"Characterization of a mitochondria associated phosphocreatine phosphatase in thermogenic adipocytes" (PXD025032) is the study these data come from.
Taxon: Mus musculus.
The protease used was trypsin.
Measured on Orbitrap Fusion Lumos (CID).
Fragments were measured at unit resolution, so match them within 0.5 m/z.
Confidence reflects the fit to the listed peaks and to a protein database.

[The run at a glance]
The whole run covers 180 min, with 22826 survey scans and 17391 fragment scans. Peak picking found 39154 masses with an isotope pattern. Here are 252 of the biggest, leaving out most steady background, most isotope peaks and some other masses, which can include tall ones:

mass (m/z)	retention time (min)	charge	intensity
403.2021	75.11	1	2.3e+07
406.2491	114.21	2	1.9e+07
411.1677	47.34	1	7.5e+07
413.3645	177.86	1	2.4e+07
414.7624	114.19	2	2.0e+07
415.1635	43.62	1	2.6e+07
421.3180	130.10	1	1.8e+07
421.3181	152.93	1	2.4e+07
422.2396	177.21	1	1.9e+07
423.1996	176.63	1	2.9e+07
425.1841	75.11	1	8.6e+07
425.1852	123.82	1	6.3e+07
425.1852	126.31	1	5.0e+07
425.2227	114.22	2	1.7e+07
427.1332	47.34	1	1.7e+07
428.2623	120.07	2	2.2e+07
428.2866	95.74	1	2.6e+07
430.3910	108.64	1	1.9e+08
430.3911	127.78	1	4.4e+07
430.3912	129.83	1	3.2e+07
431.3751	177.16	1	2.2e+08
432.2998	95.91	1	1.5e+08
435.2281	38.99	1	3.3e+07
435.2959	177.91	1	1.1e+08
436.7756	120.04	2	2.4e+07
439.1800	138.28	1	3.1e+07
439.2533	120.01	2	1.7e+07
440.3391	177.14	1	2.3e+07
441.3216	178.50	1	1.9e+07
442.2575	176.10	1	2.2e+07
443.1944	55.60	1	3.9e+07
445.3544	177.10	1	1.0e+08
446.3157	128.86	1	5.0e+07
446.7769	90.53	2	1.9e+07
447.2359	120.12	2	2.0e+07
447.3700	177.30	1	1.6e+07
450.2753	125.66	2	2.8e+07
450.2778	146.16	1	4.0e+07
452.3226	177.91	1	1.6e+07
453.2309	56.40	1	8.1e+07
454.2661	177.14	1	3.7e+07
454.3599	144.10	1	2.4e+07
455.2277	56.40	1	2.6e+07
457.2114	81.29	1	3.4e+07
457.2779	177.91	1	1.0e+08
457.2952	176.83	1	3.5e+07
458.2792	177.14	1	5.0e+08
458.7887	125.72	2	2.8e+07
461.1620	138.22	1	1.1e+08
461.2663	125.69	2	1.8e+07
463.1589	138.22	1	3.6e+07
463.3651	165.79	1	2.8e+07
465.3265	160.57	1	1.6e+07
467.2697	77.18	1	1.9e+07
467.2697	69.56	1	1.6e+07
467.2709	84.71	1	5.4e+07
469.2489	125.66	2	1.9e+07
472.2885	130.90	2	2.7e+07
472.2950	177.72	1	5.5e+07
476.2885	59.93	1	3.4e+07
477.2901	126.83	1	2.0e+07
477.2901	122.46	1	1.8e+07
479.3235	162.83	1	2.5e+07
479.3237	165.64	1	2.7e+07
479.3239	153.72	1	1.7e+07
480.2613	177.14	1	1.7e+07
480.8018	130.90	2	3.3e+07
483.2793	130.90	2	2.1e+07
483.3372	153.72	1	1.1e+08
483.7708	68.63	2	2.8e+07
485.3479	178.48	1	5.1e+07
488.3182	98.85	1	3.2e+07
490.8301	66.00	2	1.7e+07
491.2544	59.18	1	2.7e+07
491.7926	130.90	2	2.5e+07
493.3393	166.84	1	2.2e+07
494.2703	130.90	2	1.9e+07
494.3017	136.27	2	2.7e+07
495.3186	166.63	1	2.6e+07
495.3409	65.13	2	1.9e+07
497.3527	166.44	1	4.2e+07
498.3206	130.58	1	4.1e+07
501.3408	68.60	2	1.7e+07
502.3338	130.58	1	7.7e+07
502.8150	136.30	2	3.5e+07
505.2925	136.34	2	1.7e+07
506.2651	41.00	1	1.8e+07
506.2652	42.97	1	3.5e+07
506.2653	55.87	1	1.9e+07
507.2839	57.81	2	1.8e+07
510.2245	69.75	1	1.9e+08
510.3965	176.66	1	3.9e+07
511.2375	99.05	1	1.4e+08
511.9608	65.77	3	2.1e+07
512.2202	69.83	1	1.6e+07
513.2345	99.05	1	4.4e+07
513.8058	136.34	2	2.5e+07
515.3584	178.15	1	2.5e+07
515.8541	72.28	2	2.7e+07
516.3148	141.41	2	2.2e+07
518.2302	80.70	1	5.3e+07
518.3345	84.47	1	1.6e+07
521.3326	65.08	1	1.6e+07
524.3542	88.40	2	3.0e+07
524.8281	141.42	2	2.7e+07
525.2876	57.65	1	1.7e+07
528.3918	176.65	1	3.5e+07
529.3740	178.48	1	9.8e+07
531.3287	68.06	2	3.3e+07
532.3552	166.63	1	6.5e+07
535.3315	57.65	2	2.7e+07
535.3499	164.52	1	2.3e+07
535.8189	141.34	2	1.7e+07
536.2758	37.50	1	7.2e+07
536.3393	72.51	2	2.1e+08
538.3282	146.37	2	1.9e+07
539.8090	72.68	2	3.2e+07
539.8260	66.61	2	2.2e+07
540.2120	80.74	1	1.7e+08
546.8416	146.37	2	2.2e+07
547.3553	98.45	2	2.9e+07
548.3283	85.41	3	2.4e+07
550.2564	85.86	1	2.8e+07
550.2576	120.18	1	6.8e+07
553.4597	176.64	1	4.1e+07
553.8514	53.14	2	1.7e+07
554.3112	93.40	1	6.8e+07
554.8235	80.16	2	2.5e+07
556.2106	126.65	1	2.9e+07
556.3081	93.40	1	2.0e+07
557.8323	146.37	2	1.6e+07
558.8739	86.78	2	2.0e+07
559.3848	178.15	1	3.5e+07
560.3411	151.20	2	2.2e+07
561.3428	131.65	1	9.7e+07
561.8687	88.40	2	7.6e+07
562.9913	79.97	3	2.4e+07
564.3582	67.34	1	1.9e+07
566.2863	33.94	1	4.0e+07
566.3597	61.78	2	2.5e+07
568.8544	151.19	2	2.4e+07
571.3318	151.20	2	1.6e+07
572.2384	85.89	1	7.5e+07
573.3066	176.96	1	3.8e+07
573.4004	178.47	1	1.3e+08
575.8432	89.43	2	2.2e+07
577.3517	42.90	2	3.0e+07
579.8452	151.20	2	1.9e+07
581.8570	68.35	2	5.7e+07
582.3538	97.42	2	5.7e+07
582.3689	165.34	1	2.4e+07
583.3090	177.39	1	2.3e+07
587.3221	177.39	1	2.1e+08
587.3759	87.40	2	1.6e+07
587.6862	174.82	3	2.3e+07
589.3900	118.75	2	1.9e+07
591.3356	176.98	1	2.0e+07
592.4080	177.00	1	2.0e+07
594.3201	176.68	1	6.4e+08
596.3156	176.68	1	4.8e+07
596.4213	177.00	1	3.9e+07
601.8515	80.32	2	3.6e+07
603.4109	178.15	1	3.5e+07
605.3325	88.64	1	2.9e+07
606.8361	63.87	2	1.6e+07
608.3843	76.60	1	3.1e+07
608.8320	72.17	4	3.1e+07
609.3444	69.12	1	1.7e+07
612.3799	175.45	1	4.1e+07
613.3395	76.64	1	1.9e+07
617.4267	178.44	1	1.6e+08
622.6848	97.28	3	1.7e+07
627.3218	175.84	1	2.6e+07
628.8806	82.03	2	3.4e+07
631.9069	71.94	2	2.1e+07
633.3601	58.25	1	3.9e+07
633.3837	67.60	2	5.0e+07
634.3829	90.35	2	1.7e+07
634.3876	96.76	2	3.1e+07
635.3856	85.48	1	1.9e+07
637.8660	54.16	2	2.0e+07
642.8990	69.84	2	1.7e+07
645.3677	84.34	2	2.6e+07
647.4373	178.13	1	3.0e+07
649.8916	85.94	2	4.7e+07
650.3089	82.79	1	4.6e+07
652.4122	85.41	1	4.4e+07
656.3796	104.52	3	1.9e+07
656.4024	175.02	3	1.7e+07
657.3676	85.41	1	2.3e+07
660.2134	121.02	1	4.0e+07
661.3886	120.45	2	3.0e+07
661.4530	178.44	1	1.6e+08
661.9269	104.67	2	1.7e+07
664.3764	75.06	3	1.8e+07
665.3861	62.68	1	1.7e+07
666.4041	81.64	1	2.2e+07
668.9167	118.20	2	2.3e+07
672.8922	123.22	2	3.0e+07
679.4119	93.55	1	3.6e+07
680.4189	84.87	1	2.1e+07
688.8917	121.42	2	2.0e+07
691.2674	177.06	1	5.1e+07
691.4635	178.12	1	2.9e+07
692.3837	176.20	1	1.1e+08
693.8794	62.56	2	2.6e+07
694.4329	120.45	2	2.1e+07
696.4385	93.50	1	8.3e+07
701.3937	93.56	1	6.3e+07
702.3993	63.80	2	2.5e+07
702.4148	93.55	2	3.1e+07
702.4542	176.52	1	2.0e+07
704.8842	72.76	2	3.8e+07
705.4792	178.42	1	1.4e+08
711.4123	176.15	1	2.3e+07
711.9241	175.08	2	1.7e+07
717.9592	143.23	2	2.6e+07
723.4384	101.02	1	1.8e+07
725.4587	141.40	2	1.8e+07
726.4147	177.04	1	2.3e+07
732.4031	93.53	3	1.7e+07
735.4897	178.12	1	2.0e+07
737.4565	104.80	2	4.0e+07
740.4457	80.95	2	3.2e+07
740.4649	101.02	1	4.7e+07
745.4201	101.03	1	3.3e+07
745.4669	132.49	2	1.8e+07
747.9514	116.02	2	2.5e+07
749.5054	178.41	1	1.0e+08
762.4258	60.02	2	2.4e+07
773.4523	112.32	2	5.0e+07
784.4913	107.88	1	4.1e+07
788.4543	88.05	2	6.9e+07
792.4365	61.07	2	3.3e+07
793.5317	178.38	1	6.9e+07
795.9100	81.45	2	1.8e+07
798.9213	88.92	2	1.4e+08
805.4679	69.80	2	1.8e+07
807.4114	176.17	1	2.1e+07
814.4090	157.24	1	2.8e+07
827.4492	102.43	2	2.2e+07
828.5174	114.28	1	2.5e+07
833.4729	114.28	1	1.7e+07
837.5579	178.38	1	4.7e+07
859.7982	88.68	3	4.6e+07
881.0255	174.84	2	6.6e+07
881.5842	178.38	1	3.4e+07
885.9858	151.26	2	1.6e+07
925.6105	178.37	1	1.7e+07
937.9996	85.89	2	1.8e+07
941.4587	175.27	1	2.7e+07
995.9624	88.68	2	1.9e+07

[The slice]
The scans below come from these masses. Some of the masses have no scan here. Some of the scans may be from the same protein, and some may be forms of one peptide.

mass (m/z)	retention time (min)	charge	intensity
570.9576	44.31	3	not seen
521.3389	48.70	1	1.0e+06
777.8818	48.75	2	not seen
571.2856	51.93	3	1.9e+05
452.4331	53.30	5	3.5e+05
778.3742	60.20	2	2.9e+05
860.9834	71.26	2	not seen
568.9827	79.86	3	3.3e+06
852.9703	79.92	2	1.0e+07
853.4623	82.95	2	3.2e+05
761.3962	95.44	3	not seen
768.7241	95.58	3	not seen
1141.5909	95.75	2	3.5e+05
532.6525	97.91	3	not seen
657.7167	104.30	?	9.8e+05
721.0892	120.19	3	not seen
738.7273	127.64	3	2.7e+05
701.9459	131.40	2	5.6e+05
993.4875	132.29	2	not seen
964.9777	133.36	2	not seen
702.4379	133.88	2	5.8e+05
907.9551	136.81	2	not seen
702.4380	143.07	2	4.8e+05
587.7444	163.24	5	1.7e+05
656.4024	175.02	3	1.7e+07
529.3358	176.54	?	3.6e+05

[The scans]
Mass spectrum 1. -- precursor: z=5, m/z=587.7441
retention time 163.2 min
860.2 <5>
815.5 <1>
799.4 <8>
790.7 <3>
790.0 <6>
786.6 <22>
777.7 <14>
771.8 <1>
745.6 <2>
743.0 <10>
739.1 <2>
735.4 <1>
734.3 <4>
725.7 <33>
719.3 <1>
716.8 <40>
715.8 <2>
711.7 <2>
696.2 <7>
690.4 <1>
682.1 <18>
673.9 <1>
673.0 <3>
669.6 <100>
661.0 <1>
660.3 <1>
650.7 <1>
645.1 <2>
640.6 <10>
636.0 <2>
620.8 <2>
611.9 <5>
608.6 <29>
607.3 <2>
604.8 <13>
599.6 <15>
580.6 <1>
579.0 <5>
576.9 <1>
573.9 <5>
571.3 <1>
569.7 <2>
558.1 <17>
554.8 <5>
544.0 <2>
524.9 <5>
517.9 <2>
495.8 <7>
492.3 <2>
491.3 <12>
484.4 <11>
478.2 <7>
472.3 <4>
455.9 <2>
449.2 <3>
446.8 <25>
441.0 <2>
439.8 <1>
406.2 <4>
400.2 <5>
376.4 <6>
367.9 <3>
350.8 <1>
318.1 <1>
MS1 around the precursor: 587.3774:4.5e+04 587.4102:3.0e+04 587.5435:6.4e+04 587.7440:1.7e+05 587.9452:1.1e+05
Top hit: (+229.16)-K(+229.16)LPLGFTFSFPVRHEDIDK(+229.16) selected as M+1 0.99
Peak assignments: 376.4: y1 | 446.8: y9+++ or b4-H2O++ | 484.4: b5++ | 491.3: y2 | 492.3: y2 isotope | 558.1: b6++ | 608.6: b7++ | 669.6: y9++ | 682.1: b8++ | 716.8: b9-H2O++ | 725.7: b9++ | 743.0: y10++ | 786.6: y11++ | 860.2: y12++

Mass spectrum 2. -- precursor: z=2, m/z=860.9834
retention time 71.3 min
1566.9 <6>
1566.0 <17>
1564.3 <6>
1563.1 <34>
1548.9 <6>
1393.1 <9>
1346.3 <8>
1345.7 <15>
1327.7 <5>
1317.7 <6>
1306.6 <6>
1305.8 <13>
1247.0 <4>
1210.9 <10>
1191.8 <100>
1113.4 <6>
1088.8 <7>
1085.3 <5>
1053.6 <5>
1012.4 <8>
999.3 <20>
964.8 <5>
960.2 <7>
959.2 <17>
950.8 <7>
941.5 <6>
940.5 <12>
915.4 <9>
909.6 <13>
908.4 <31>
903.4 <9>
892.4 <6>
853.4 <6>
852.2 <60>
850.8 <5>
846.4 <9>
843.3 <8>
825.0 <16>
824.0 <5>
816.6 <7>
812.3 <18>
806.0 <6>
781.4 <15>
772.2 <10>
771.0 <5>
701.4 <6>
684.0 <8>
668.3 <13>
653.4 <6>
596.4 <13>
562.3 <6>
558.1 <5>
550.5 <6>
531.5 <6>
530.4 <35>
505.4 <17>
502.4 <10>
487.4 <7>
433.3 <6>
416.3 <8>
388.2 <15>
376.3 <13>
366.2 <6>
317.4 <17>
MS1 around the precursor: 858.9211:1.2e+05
Top hit: (+229.16)-SVNPGQQLYEK(+229.16) 0.99
Peak assignments: 317.4: b1 | 376.3: y1 | 388.2: a2 | 416.3: b2 | 487.4: y2-H2O | 502.4: a3 | 505.4: y2 | 530.4: b3 | 531.5: b3 isotope | 596.4: y8++ | 653.4: y9++ | 668.3: y3 | 781.4: y4 | 812.3: b6 | 852.2: precursor-H2O++ | 909.6: y5 | 940.5: b7 | 941.5: b7 isotope | 1053.6: b8 | 1191.8: y8 | 1305.8: y9 | 1306.6: y9 isotope | 1317.7: a10 | 1327.7: b10-H2O | 1345.7: b10

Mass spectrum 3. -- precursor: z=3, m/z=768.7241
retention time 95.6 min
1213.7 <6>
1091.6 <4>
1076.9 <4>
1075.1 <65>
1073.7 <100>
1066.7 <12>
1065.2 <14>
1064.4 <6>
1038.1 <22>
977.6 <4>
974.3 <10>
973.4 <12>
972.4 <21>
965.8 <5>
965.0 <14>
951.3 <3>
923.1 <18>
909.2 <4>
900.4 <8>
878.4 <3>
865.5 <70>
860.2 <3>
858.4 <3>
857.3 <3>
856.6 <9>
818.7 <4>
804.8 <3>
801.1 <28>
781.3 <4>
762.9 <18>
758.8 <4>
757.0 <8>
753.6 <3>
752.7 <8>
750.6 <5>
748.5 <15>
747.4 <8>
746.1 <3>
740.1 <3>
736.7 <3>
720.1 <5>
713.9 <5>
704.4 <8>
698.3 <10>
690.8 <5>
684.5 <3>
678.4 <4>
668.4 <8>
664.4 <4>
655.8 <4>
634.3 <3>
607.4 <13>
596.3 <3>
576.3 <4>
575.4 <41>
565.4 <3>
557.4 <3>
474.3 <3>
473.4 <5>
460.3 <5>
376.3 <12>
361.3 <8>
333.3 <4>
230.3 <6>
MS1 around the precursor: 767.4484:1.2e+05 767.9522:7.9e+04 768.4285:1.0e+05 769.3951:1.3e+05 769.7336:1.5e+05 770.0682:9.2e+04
Top hit: unidentified

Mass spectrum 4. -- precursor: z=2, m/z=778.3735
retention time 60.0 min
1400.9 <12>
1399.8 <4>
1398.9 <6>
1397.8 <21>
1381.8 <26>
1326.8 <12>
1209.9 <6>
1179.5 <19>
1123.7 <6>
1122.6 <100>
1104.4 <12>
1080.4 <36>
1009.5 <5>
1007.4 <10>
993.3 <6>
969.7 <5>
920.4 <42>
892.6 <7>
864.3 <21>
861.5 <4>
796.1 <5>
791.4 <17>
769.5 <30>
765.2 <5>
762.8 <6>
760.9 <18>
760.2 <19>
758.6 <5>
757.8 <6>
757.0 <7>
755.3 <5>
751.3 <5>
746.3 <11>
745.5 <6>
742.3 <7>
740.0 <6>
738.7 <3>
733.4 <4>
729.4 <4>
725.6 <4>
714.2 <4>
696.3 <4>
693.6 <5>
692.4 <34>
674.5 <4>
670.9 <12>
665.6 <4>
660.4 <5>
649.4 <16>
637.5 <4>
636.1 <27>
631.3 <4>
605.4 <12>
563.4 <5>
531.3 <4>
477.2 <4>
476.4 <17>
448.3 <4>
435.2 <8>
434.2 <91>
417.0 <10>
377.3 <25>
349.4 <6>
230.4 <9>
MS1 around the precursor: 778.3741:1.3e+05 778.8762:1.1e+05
Top hit: (+229.16)-FVSQ(+0.98)VESDSGDR 0.99
Peak assignments: 349.4: a1 | 377.3: b1 | 434.2: y4 | 435.2: y4 isotope | 448.3: a2 | 476.4: b2 | 531.3: y5-H2O | 563.4: b3 | 636.1: y6 | 674.5: b4-H2O | 692.4: b4 | 693.6: b4 isotope | 765.2: y7 | 769.5: precursor-H2O++ | 791.4: b5 | 864.3: y8 | 892.6: a6 | 920.4: b6 | 993.3: y9 | 1007.4: b7 | 1080.4: y10 | 1122.6: b8 | 1123.7: b8 isotope | 1179.5: y11 | 1381.8: b11

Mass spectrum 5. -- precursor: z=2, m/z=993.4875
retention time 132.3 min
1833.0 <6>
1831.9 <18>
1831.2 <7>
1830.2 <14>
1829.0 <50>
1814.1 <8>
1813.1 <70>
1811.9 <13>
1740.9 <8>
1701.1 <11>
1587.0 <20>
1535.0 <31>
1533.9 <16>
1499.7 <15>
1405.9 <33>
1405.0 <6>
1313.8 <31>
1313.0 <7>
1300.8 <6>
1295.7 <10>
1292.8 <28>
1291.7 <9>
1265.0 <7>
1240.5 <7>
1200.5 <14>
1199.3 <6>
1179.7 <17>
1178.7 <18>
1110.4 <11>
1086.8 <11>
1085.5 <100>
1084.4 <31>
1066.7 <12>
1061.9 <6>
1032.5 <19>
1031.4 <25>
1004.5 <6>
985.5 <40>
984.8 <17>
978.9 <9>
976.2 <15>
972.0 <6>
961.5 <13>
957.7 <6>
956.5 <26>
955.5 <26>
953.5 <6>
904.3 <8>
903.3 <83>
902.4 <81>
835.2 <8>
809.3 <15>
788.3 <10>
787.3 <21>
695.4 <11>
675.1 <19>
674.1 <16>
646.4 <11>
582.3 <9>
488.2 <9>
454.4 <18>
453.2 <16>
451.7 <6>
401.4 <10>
Top hit: (+229.16)-GNSGELDEFLLEYDR 0.99
Peak assignments: 401.4: b2 | 453.2: y3 | 488.2: b3 | 582.3: y4 | 646.4: a5 | 674.1: b5 | 695.4: y5 | 787.3: b6 | 788.3: b6 isotope | 902.4: b7 | 955.5: y7 | 1031.4: b8 | 1032.5: b8 isotope | 1084.4: y8 | 1199.3: y9 | 1291.7: b10 | 1533.9: b12 | 1811.9: b14

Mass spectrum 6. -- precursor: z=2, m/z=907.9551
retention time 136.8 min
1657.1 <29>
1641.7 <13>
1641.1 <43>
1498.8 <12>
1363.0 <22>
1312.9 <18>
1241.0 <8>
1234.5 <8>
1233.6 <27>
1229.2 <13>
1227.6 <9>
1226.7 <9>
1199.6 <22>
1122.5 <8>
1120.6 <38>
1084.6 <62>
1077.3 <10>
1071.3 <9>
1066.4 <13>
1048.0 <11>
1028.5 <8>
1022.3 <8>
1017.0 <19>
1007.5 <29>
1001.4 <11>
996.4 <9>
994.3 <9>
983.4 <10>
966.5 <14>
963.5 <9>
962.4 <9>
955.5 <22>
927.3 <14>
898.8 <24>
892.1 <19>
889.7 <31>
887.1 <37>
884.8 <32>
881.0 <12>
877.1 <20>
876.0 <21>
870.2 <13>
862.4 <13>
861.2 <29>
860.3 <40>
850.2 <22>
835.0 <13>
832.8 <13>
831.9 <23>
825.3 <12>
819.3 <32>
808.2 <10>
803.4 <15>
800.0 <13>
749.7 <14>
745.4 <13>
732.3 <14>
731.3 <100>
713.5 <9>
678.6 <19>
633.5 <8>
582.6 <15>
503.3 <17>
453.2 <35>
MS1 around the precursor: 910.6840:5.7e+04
Relative to scan 5, this peptide measures about 171.06 Da lighter. Shared peaks include scan 5's y3, y7, y8 and y9. Moved by the same mass: scan 5's b5 to 503.3 (b3 here), b7 to 731.3 (b5 here), b8 to 860.3 (b6 here), b10 to 1120.6 (b8 here), b14 to 1641.1 (b12 here).
Top hit: (+229.16)-SGELDEFLLEYDR 0.99
Peak assignments: 453.2: y3 | 503.3: b3 | 731.3: b5 | 732.3: b5 isotope | 808.2: y6 | 860.3: b6 | 898.8: precursor-H2O++ | 955.5: y7 | 1007.5: b7 | 1084.6: y8 | 1120.6: b8 | 1199.6: y9 | 1233.6: b9 | 1234.5: b9 isotope | 1498.8: y12 | 1641.1: b12

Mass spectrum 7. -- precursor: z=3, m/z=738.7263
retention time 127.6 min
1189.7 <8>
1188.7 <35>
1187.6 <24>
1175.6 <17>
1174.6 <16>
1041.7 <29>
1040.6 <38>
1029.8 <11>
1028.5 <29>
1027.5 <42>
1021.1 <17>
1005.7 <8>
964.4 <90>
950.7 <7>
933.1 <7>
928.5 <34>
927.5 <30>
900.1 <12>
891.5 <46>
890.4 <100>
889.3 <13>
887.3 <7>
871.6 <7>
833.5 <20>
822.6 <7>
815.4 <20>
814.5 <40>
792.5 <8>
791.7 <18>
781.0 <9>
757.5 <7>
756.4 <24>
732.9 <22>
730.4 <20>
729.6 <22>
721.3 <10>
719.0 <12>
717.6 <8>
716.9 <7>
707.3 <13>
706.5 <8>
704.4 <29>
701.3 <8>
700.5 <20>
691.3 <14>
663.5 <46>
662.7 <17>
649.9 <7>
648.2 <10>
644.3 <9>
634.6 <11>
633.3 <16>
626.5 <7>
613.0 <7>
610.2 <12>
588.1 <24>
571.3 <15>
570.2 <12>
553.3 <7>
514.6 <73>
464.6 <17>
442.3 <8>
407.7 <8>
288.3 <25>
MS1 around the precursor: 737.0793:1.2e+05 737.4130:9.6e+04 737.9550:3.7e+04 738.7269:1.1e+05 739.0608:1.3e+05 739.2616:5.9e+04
Top hit: (+229.16)-LVEENLLFHGEASEQ(+0.98)LR 0.90
Peak assignments: 288.3: y2 | 407.7: b5++ | 442.3: b2 | 514.6: y9++ | 553.3: b3-H2O | 571.3: b3 | 588.1: y10++ | 633.3: y5 | 644.3: y11++ | 691.3: b10++ | 700.5: b4 | 701.3: b4 isotope | 704.4: y6 | 732.9: precursor-H2O+++ | 791.7: b12++ | 814.5: b5 | 822.6: y14++ | 833.5: y7 | 890.4: y8 | 891.5: y8 isotope | 927.5: b6 | 964.4: b15++ | 1027.5: y9 | 1028.5: y9 isotope | 1040.6: b7 | 1041.7: b7 isotope | 1174.6: y10 | 1187.6: b8

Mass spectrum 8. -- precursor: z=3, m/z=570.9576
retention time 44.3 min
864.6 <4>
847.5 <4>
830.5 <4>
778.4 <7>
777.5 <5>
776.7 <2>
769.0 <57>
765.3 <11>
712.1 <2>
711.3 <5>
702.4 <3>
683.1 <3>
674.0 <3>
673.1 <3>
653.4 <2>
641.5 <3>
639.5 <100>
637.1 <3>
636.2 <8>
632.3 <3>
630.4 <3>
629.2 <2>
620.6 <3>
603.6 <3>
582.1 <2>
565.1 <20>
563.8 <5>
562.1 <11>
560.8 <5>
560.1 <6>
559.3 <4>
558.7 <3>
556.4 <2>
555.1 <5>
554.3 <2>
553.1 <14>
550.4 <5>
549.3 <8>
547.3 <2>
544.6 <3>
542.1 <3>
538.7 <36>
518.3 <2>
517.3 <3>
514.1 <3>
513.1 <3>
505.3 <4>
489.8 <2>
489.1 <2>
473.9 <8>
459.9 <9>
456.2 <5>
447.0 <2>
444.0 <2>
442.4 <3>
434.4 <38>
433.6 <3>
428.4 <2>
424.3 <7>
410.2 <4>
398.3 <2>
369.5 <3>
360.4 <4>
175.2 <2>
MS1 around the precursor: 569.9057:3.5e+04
Relative to scan 4, the neutral mass is about 155.12 Da heavier. The peaks in common include scan 4's y4, y6 and y7. Shifted by that mass: scan 4's b4 to 847.5 (b5 here).
Top hit: (+229.16)-RFVSQVESDSGDR 0.99
Peak assignments: 175.2: y1 | 434.4: y4 | 538.7: b7++ | 549.3: y5 | 565.1: precursor-H2O+++ | 632.3: b3 | 636.2: y6 | 637.1: y6 isotope | 639.5: b9++ | 765.3: y7 | 769.0: b12++ | 847.5: b5

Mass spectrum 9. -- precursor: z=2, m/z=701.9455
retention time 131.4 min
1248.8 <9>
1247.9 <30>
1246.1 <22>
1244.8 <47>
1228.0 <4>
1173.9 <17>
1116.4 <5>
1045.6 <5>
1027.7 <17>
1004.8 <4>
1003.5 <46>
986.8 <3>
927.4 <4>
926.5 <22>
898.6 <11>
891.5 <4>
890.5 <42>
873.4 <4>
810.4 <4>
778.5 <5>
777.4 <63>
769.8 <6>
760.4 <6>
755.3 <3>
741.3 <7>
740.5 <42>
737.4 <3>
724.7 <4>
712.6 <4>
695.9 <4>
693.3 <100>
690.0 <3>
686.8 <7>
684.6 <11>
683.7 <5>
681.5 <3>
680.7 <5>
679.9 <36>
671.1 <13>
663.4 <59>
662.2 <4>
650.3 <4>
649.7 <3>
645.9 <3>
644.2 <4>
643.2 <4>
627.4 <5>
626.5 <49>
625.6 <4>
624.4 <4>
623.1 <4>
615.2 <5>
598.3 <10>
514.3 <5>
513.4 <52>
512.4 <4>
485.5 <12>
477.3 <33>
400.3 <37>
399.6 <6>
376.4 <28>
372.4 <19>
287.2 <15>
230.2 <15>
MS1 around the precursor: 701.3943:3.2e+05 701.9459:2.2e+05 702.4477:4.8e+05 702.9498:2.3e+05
Top hit: (+229.16)-GILLNWTK(+229.16) 0.99
Peak assignments: 287.2: b1 | 372.4: a2 | 376.4: y1 | 400.3: b2 | 477.3: y2 | 485.5: a3 | 513.4: b3 | 514.3: b3 isotope | 626.5: b4 | 627.4: b4 isotope | 663.4: y3 | 693.3: precursor-H2O++ | 712.6: a5 | 740.5: b5 | 741.3: b5 isotope | 760.4: y4-NH3 | 777.4: y4 | 778.5: y4 isotope | 873.4: y5-NH3 | 890.5: y5 | 891.5: y5 isotope | 898.6: a6 | 926.5: b6 | 927.4: b6 isotope | 1003.5: y6 | 1027.7: b7

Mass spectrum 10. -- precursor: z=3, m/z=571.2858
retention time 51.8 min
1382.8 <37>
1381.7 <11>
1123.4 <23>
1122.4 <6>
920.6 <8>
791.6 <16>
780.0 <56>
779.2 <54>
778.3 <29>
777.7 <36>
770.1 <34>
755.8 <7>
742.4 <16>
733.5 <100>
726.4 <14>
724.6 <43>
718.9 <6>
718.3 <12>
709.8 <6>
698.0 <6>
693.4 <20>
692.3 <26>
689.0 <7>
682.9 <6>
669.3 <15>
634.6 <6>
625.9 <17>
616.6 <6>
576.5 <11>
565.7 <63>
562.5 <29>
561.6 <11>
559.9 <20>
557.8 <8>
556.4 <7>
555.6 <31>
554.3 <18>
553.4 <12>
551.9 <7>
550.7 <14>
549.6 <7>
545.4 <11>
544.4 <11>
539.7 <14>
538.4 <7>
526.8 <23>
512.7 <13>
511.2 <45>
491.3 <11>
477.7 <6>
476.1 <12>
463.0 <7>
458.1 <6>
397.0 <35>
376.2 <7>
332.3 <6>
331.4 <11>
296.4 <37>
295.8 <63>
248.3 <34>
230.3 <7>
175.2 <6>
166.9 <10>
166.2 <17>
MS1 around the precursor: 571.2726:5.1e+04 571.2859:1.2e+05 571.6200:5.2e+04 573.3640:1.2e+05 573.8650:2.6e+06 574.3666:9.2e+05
Against scan 4, this peptide measures about 156.10 Da heavier. Shared peaks include scan 4's b2, b4, b5, b6, b8 and b11.
Top hit: (+229.16)-FVSQ(+0.98)VESDSGDRR 0.95
Peak assignments: 166.2: y2++ | 175.2: y1 | 295.8: y5++ | 331.4: y2 | 397.0: y7++ | 476.1: b2 | 511.2: y9++ | 692.3: b4 | 791.6: b5 | 920.6: b6 | 1122.4: b8 | 1381.7: b11

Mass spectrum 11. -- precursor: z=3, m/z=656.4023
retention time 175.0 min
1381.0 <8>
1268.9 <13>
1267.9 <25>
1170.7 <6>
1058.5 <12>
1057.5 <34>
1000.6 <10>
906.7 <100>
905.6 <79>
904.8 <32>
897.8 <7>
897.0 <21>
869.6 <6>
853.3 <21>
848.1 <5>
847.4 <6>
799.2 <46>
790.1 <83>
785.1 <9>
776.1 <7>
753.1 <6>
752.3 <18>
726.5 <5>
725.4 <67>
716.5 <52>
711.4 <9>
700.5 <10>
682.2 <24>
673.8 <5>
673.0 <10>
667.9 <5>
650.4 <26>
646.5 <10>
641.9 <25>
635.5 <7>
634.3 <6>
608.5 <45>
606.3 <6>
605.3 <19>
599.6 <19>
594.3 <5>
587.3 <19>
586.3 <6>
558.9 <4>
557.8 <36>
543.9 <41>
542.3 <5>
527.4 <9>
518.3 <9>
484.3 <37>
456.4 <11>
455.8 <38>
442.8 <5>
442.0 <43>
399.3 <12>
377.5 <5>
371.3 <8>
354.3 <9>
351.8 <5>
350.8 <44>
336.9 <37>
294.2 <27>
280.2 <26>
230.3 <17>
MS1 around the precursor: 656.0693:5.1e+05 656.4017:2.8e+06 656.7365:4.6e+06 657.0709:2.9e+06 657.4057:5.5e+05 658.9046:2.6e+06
Top hit: (+229.16)-K(+229.16)LPLGFTFSFPVR 0.99
Peak assignments: 294.2: b1++ | 350.8: b2++ | 371.3: y3 | 399.3: b3++ | 455.8: b4++ | 484.3: b5++ | 518.3: y4 | 557.8: b6++ | 586.3: y10++ | 587.3: b1 or y5-H2O | 605.3: y5 | 606.3: y5 isotope | 608.5: b7++ | 634.3: y11++ | 650.4: precursor-H2O+++ | 673.0: b8-H2O++ | 700.5: b2 | 716.5: b9-H2O++ | 725.4: b9++ | 752.3: y6 | 753.1: y6 isotope | 790.1: b10-H2O++ | 799.2: b10++ | 847.4: b11++ | 853.3: y7 | 897.0: b12++ | 1000.6: y8 | 1057.5: y9 | 1058.5: y9 isotope | 1170.7: y10

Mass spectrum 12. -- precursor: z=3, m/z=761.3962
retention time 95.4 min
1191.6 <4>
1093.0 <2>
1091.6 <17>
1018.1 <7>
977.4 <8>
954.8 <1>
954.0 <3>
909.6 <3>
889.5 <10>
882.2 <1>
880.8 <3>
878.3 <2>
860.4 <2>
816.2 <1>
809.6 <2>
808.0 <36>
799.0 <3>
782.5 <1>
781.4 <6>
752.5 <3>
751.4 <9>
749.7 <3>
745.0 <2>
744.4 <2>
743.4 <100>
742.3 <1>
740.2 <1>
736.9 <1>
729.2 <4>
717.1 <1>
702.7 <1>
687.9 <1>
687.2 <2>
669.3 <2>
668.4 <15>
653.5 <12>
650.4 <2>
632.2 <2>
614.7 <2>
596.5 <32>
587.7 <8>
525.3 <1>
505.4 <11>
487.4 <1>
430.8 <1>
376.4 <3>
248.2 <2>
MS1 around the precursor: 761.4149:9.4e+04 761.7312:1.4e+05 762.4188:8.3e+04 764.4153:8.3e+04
Against scan 2, this peptide measures about 561.21 Da heavier. The peaks in common include that scan's y1, y2, y3, y4, y5, y8, y8++ and y9++. Moved by the same mass: that scan's b1 to 878.3 (b6 here), b2 to 977.4 (b7 here), b3 to 1091.6 (b8 here).
Top hit: (+229.16)-MVDESSVNPGQQLYEK(+229.16) 0.99
Peak assignments: 376.4: y1 | 505.4: y2 | 596.5: y8++ | 653.5: y9++ | 668.4: y3 | 669.3: y3 isotope | 751.4: b12++ | 781.4: y4 | 782.5: y4 isotope | 799.0: b13-H2O++ | 808.0: b13++ | 860.4: b6-H2O | 878.3: b6 | 889.5: b14++ | 909.6: y5 | 954.0: b15++ | 977.4: b7 | 1091.6: b8 | 1191.6: y8

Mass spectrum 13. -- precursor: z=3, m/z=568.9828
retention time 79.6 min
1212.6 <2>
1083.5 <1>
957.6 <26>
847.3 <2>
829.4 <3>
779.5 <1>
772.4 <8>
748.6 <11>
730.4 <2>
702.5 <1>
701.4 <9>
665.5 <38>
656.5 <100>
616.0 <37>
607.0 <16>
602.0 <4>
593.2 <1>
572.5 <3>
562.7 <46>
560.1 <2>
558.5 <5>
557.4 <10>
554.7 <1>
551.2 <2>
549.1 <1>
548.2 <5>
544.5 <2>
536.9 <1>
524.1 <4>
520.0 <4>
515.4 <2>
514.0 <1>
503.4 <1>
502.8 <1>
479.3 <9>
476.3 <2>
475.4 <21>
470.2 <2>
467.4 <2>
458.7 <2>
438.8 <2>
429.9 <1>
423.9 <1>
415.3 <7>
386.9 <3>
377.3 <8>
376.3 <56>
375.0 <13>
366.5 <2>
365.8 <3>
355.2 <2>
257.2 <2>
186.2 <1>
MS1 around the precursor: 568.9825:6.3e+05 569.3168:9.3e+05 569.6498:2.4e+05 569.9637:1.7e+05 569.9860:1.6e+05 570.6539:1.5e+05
Top hit: (+229.16)-VGEGEAGQWSVK(+229.16) 0.99
Peak assignments: 375.0: y4++ | 376.3: y1 | 377.3: y1 isotope | 386.9: b6++ | 415.3: b7++ | 438.8: y5++ | 475.4: y2 | 476.3: y2 isotope | 479.3: b8++ | 562.7: y3 | 607.0: b10-H2O++ | 616.0: b10++ | 656.5: b11-H2O++ | 665.5: b11++ | 701.4: b5 | 702.5: b5 isotope | 748.6: y4 | 772.4: b6 | 829.4: b7 | 957.6: b8

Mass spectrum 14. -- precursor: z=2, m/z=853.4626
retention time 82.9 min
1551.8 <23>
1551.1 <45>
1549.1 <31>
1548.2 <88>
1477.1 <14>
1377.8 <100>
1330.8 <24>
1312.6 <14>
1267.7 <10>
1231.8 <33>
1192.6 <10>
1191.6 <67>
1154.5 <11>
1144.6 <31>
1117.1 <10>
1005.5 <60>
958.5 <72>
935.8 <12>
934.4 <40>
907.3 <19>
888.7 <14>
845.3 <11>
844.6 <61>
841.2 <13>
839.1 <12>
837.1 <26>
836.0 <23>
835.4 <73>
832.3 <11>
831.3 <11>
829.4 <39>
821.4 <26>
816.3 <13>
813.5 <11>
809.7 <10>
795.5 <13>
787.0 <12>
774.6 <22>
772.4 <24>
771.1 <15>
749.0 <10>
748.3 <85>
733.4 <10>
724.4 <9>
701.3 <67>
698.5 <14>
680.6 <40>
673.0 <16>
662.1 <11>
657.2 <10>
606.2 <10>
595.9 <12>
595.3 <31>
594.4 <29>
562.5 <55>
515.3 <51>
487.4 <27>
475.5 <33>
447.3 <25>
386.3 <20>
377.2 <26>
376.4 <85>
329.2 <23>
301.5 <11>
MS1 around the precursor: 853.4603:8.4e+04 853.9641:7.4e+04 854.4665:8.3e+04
Relative to scan 13, the neutral mass is about 0.98 Da heavier. The peaks in common include that scan's b5, b6, b7, y1, y2, y3 and y4.
Top hit: (+229.16)-VGEGEAGQ(+0.98)WSVK(+229.16) 0.99
Peak assignments: 329.2: b1 | 376.4: y1 | 386.3: b2 | 475.5: y2 | 487.4: a3 | 515.3: b3 | 562.5: y3 | 701.3: b5 | 748.3: y4 | 772.4: b6 | 829.4: b7 | 844.6: precursor-H2O++ | 934.4: y6 | 958.5: b8 | 1005.5: y7 | 1144.6: b9 | 1191.6: y9 | 1192.6: y9 isotope | 1231.8: b10 | 1312.6: b11-H2O | 1330.8: b11 | 1377.8: y11

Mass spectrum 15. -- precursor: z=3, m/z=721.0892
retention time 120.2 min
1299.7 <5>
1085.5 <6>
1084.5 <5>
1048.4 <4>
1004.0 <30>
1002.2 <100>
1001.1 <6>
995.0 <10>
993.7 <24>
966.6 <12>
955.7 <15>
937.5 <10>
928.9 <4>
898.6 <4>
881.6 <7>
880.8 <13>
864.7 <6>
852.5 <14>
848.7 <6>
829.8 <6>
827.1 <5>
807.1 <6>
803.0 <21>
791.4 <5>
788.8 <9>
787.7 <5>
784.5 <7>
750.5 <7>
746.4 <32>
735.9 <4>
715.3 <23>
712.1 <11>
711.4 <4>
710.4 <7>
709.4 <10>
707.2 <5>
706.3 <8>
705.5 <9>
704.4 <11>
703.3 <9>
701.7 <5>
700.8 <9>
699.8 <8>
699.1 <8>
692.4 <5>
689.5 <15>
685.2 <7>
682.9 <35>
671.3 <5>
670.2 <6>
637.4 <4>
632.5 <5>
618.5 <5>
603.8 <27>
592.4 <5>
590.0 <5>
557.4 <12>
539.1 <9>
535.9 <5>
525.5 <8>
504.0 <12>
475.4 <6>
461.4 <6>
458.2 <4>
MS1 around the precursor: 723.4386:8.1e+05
Top hit: (+229.16)-GFK(+229.16)ASGAEGNNIVGLLR 0.99
Peak assignments: 458.2: y4 | 504.0: b6++ | 557.4: y5 | 603.8: b8++ | 632.5: b9++ | 689.5: b10++ | 715.3: precursor-H2O+++ | 746.4: b11++ | 784.5: y7 | 791.4: b3 | 803.0: b12++ | 852.5: b13++ | 864.7: y15++ | 880.8: b14++ | 898.6: y8 | 937.5: b15++ | 955.7: y9 | 1084.5: y10 | 1299.7: y13

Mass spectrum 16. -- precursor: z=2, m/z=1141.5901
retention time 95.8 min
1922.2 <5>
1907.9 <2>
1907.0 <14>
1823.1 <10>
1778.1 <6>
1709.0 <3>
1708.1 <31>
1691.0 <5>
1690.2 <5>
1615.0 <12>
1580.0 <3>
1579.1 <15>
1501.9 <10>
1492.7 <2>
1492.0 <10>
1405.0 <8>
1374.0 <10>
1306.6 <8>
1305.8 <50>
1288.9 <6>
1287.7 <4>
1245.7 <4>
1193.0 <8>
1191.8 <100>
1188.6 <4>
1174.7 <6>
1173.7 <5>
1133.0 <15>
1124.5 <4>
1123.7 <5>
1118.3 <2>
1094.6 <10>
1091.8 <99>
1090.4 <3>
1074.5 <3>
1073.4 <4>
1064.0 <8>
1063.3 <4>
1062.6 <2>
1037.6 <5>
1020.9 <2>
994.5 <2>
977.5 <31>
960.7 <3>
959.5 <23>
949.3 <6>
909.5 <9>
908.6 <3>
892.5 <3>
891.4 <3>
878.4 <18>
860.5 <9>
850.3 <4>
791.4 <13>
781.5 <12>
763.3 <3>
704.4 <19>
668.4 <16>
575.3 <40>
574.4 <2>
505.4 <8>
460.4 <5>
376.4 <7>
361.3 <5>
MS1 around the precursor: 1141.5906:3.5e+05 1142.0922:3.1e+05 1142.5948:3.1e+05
The same neutral mass as scan 12, in a different charge state and at about the same time. Shared peaks include scan 12's b7, b8, y1, y2, y3, y4, y5 and y8.
Top hit: (+229.16)-MVDESSVNPGQQLYEK(+229.16) 0.99
Peak assignments: 361.3: b1 | 376.4: y1 | 460.4: b2 | 505.4: y2 | 575.3: b3 | 668.4: y3 | 704.4: b4 | 781.5: y4 | 791.4: b5 | 860.5: b6-H2O | 878.4: b6 | 892.5: y5-NH3 | 909.5: y5 | 959.5: b7-H2O | 977.5: b7 | 1037.6: y6 | 1073.4: b8-H2O | 1091.8: b8 | 1094.6: y7 | 1133.0: precursor-H2O++ | 1173.7: y8-H2O | 1174.7: y8-NH3 | 1188.6: b9 | 1191.8: y8 | 1245.7: b10 | 1287.7: y9-H2O | 1288.9: y9-NH3 | 1305.8: y9 | 1306.6: y9 isotope | 1374.0: b11 | 1405.0: y10 | 1492.0: y11 | 1501.9: b12 | 1579.1: y12 | 1580.0: y12 isotope | 1615.0: b13 | 1708.1: y13 | 1709.0: y13 isotope | 1778.1: b14 | 1823.1: y14 | 1907.0: b15 | 1907.9: b15 isotope | 1922.2: y15

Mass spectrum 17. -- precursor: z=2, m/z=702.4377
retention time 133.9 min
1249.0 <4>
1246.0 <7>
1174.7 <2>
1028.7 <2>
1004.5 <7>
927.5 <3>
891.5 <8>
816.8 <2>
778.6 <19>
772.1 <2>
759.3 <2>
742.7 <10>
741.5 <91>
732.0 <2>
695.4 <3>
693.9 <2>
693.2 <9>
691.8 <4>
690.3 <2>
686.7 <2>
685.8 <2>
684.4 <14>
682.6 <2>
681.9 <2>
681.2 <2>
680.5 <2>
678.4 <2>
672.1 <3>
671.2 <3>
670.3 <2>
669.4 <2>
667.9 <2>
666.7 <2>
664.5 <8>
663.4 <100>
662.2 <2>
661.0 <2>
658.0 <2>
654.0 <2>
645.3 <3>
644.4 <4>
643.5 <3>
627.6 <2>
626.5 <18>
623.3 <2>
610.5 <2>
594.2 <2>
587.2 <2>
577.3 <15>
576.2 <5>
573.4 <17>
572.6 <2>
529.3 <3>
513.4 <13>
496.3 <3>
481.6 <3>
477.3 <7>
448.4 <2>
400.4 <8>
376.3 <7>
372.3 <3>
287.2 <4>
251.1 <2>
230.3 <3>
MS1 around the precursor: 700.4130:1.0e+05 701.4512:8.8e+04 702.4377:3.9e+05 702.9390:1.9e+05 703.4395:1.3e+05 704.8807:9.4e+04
Relative to scan 9, the neutral mass is about 0.98 Da heavier. Recurring here: scan 9's b1, b2, b3, b4, y1, y2 and y3.
Top hit: (+229.16)-GILLN(+0.98)WTK(+229.16) 0.99
Peak assignments: 287.2: b1 | 372.3: a2 | 376.3: y1 | 400.4: b2 | 477.3: y2 | 513.4: b3 | 626.5: b4 | 627.6: b4 isotope | 663.4: y3 | 664.5: y3 isotope | 693.2: precursor-H2O++ | 741.5: b5 | 778.6: y4 | 891.5: y5 | 927.5: b6 | 1028.7: b7

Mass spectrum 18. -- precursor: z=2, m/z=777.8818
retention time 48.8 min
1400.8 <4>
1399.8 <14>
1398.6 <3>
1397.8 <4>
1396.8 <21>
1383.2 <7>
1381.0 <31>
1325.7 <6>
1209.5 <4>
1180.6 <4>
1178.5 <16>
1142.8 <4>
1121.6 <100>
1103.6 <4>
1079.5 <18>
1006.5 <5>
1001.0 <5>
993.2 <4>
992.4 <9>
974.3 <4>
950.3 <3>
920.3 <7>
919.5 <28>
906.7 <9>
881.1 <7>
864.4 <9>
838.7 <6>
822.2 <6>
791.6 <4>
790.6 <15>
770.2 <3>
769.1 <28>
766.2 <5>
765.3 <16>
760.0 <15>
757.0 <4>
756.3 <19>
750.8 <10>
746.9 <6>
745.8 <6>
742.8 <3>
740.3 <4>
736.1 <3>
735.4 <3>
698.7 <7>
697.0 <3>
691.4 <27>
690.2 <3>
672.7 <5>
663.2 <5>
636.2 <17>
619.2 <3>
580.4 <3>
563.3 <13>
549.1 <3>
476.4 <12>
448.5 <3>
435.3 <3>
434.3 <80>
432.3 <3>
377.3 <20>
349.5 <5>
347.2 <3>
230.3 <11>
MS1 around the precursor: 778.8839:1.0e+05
Against scan 4, the neutral mass is about 0.98 Da lighter. The peaks in common include scan 4's b1, b2, b3, y4, y6, y7 and y8.
Top hit: (+229.16)-FVSQVESDSGDR 0.99
Peak assignments: 347.2: y3 | 377.3: b1 | 434.3: y4 | 435.3: y4 isotope | 448.5: a2 | 476.4: b2 | 549.1: y5 | 563.3: b3 | 619.2: y6-NH3 | 636.2: y6 | 691.4: b4 | 765.3: y7 | 766.2: y7 isotope | 769.1: precursor-H2O++ | 790.6: b5 | 791.6: b5 isotope | 864.4: y8 | 919.5: b6 | 920.3: b6 isotope | 974.3: y9-H2O | 992.4: y9 | 993.2: y9 isotope | 1006.5: b7 | 1079.5: y10 | 1103.6: b8-H2O | 1121.6: b8 | 1178.5: y11 | 1180.6: a9 | 1381.0: b11

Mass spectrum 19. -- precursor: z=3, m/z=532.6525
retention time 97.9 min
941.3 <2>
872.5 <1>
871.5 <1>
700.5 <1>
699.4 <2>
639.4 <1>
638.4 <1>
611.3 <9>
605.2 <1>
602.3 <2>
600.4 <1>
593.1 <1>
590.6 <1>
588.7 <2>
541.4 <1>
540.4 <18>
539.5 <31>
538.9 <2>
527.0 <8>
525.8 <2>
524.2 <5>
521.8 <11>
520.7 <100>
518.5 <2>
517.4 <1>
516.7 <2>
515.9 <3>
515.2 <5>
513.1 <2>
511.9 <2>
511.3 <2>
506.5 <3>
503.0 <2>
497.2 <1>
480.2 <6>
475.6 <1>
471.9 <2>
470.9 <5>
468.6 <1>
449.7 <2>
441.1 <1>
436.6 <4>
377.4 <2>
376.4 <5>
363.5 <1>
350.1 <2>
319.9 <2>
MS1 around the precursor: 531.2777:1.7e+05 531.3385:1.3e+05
Top hit: (+229.16)-ITVGVDGSVYK(+229.16) 0.99
Peak assignments: 376.4: y1 | 377.4: y1 isotope | 470.9: b8-H2O++ | 520.7: b9-H2O++ | 539.5: y2 | 611.3: b10++ | 699.4: b5

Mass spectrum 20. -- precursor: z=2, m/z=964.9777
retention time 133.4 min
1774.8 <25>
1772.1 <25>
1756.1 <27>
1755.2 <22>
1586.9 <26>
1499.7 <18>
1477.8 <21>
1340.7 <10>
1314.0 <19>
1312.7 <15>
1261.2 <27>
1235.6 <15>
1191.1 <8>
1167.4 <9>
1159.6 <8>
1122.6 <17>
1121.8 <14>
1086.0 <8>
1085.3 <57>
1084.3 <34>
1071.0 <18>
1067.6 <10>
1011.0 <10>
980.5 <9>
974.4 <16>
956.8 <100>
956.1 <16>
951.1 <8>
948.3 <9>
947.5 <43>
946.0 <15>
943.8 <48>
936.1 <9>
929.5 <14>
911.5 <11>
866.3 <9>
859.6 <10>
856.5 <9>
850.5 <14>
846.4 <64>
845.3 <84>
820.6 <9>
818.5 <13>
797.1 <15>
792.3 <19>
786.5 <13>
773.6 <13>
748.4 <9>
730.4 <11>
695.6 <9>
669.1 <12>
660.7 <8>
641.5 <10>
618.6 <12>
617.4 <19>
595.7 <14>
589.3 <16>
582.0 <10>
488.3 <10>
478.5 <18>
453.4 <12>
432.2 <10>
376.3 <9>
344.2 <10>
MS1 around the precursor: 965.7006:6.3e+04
Against scan 5, this peptide measures about 57.02 Da lighter. Shared peaks include that scan's y3, y4, y5 and y8. Moved by the same mass: that scan's b2 to 344.2 (b1 here), b5 to 617.4 (b4 here), b6 to 730.4 (b5 here), b7 to 845.3 (b6 here), b8 to 974.4 (b7 here).
Top hit: (+229.16)-NSGELDEFLLEYDR 0.99
Peak assignments: 344.2: b1 | 453.4: y3 | 478.5: y7++ | 488.3: b3 | 582.0: y4 | 589.3: a4 | 617.4: b4 | 695.6: y5 | 730.4: b5 | 845.3: b6 | 956.1: precursor-H2O++ | 974.4: b7 | 1084.3: y8 | 1312.7: y10

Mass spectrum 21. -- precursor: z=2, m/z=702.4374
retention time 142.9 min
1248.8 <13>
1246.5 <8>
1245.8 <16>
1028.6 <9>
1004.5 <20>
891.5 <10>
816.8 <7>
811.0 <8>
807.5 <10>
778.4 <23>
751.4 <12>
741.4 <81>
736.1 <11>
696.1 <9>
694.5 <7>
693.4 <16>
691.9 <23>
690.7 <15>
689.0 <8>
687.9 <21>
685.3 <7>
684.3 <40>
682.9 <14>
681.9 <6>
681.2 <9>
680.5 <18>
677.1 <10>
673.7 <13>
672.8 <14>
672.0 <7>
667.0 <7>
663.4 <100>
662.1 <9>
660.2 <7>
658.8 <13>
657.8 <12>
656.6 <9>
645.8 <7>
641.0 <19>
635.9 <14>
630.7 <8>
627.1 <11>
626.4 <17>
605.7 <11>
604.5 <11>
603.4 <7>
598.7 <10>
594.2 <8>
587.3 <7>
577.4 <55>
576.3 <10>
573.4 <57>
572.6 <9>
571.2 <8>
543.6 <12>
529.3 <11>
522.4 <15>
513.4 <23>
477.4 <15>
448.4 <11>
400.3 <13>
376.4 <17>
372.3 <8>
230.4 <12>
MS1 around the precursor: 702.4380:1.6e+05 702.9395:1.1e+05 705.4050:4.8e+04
The same precursor as scan 17, but 9 min later. The peaks in common include scan 17's b4, b5, b7, y1, y2, y3, y4 and y5.
Top hit: (+229.16)-GILLN(+0.98)WTK(+229.16) 0.99
Peak assignments: 372.3: a2 | 376.4: y1 | 400.3: b2 | 477.4: y2 | 513.4: b3 | 626.4: b4 | 663.4: y3 | 693.4: precursor-H2O++ | 741.4: b5 | 778.4: y4 | 891.5: y5 | 1004.5: y6 | 1028.6: b7

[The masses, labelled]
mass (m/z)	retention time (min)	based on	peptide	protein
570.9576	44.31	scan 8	(+229.16)-RFVSQVESDSGDR	Gck
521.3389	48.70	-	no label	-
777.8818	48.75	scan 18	(+229.16)-FVSQVESDSGDR	Gck
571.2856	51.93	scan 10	(+229.16)-FVSQ(+0.98)VESDSGDRR	Gck
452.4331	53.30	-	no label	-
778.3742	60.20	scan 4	(+229.16)-FVSQ(+0.98)VESDSGDR	Gck
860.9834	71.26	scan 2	(+229.16)-SVNPGQQLYEK(+229.16)	Gck
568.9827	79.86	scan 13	(+229.16)-VGEGEAGQWSVK(+229.16)	Gck
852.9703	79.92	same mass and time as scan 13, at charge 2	(+229.16)-VGEGEAGQWSVK(+229.16)	Gck
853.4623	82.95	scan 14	(+229.16)-VGEGEAGQ(+0.98)WSVK(+229.16)	Gck
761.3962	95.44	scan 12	(+229.16)-MVDESSVNPGQQLYEK(+229.16)	Gck
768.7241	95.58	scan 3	no label	-
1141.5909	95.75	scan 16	(+229.16)-MVDESSVNPGQQLYEK(+229.16)	Gck
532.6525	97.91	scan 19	(+229.16)-ITVGVDGSVYK(+229.16)	Gck
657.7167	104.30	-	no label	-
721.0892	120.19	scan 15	(+229.16)-GFK(+229.16)ASGAEGNNIVGLLR	Gck
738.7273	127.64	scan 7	(+229.16)-LVEENLLFHGEASEQ(+0.98)LR	Gck
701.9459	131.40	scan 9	(+229.16)-GILLNWTK(+229.16)	Gck (or a close relative)
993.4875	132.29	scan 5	(+229.16)-GNSGELDEFLLEYDR	Gck
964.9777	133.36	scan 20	(+229.16)-NSGELDEFLLEYDR	Gck
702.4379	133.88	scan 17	(+229.16)-GILLN(+0.98)WTK(+229.16)	Gck (or a close relative)
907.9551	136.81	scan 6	(+229.16)-SGELDEFLLEYDR	Gck
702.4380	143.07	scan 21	(+229.16)-GILLN(+0.98)WTK(+229.16)	Gck (or a close relative)
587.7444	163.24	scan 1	(+229.16)-K(+229.16)LPLGFTFSFPVRHEDIDK(+229.16) selected as M+1	Gck
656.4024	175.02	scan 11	(+229.16)-K(+229.16)LPLGFTFSFPVR	Gck
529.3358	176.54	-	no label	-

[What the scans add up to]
- Scans 1, 2, 4, 5, 6, 7, 8, 9, 10, 11, 12, 13, 14, 15, 16, 17, 18, 19, 20 and 21: 15 peptides of Hexokinase-4 (Gck, P52792). These scans cover residues 91-102, 143-186, 261-291, 309-325, 333-346 and 404-414 of its 465 residues. 1 of the peptides could also come from a close relative.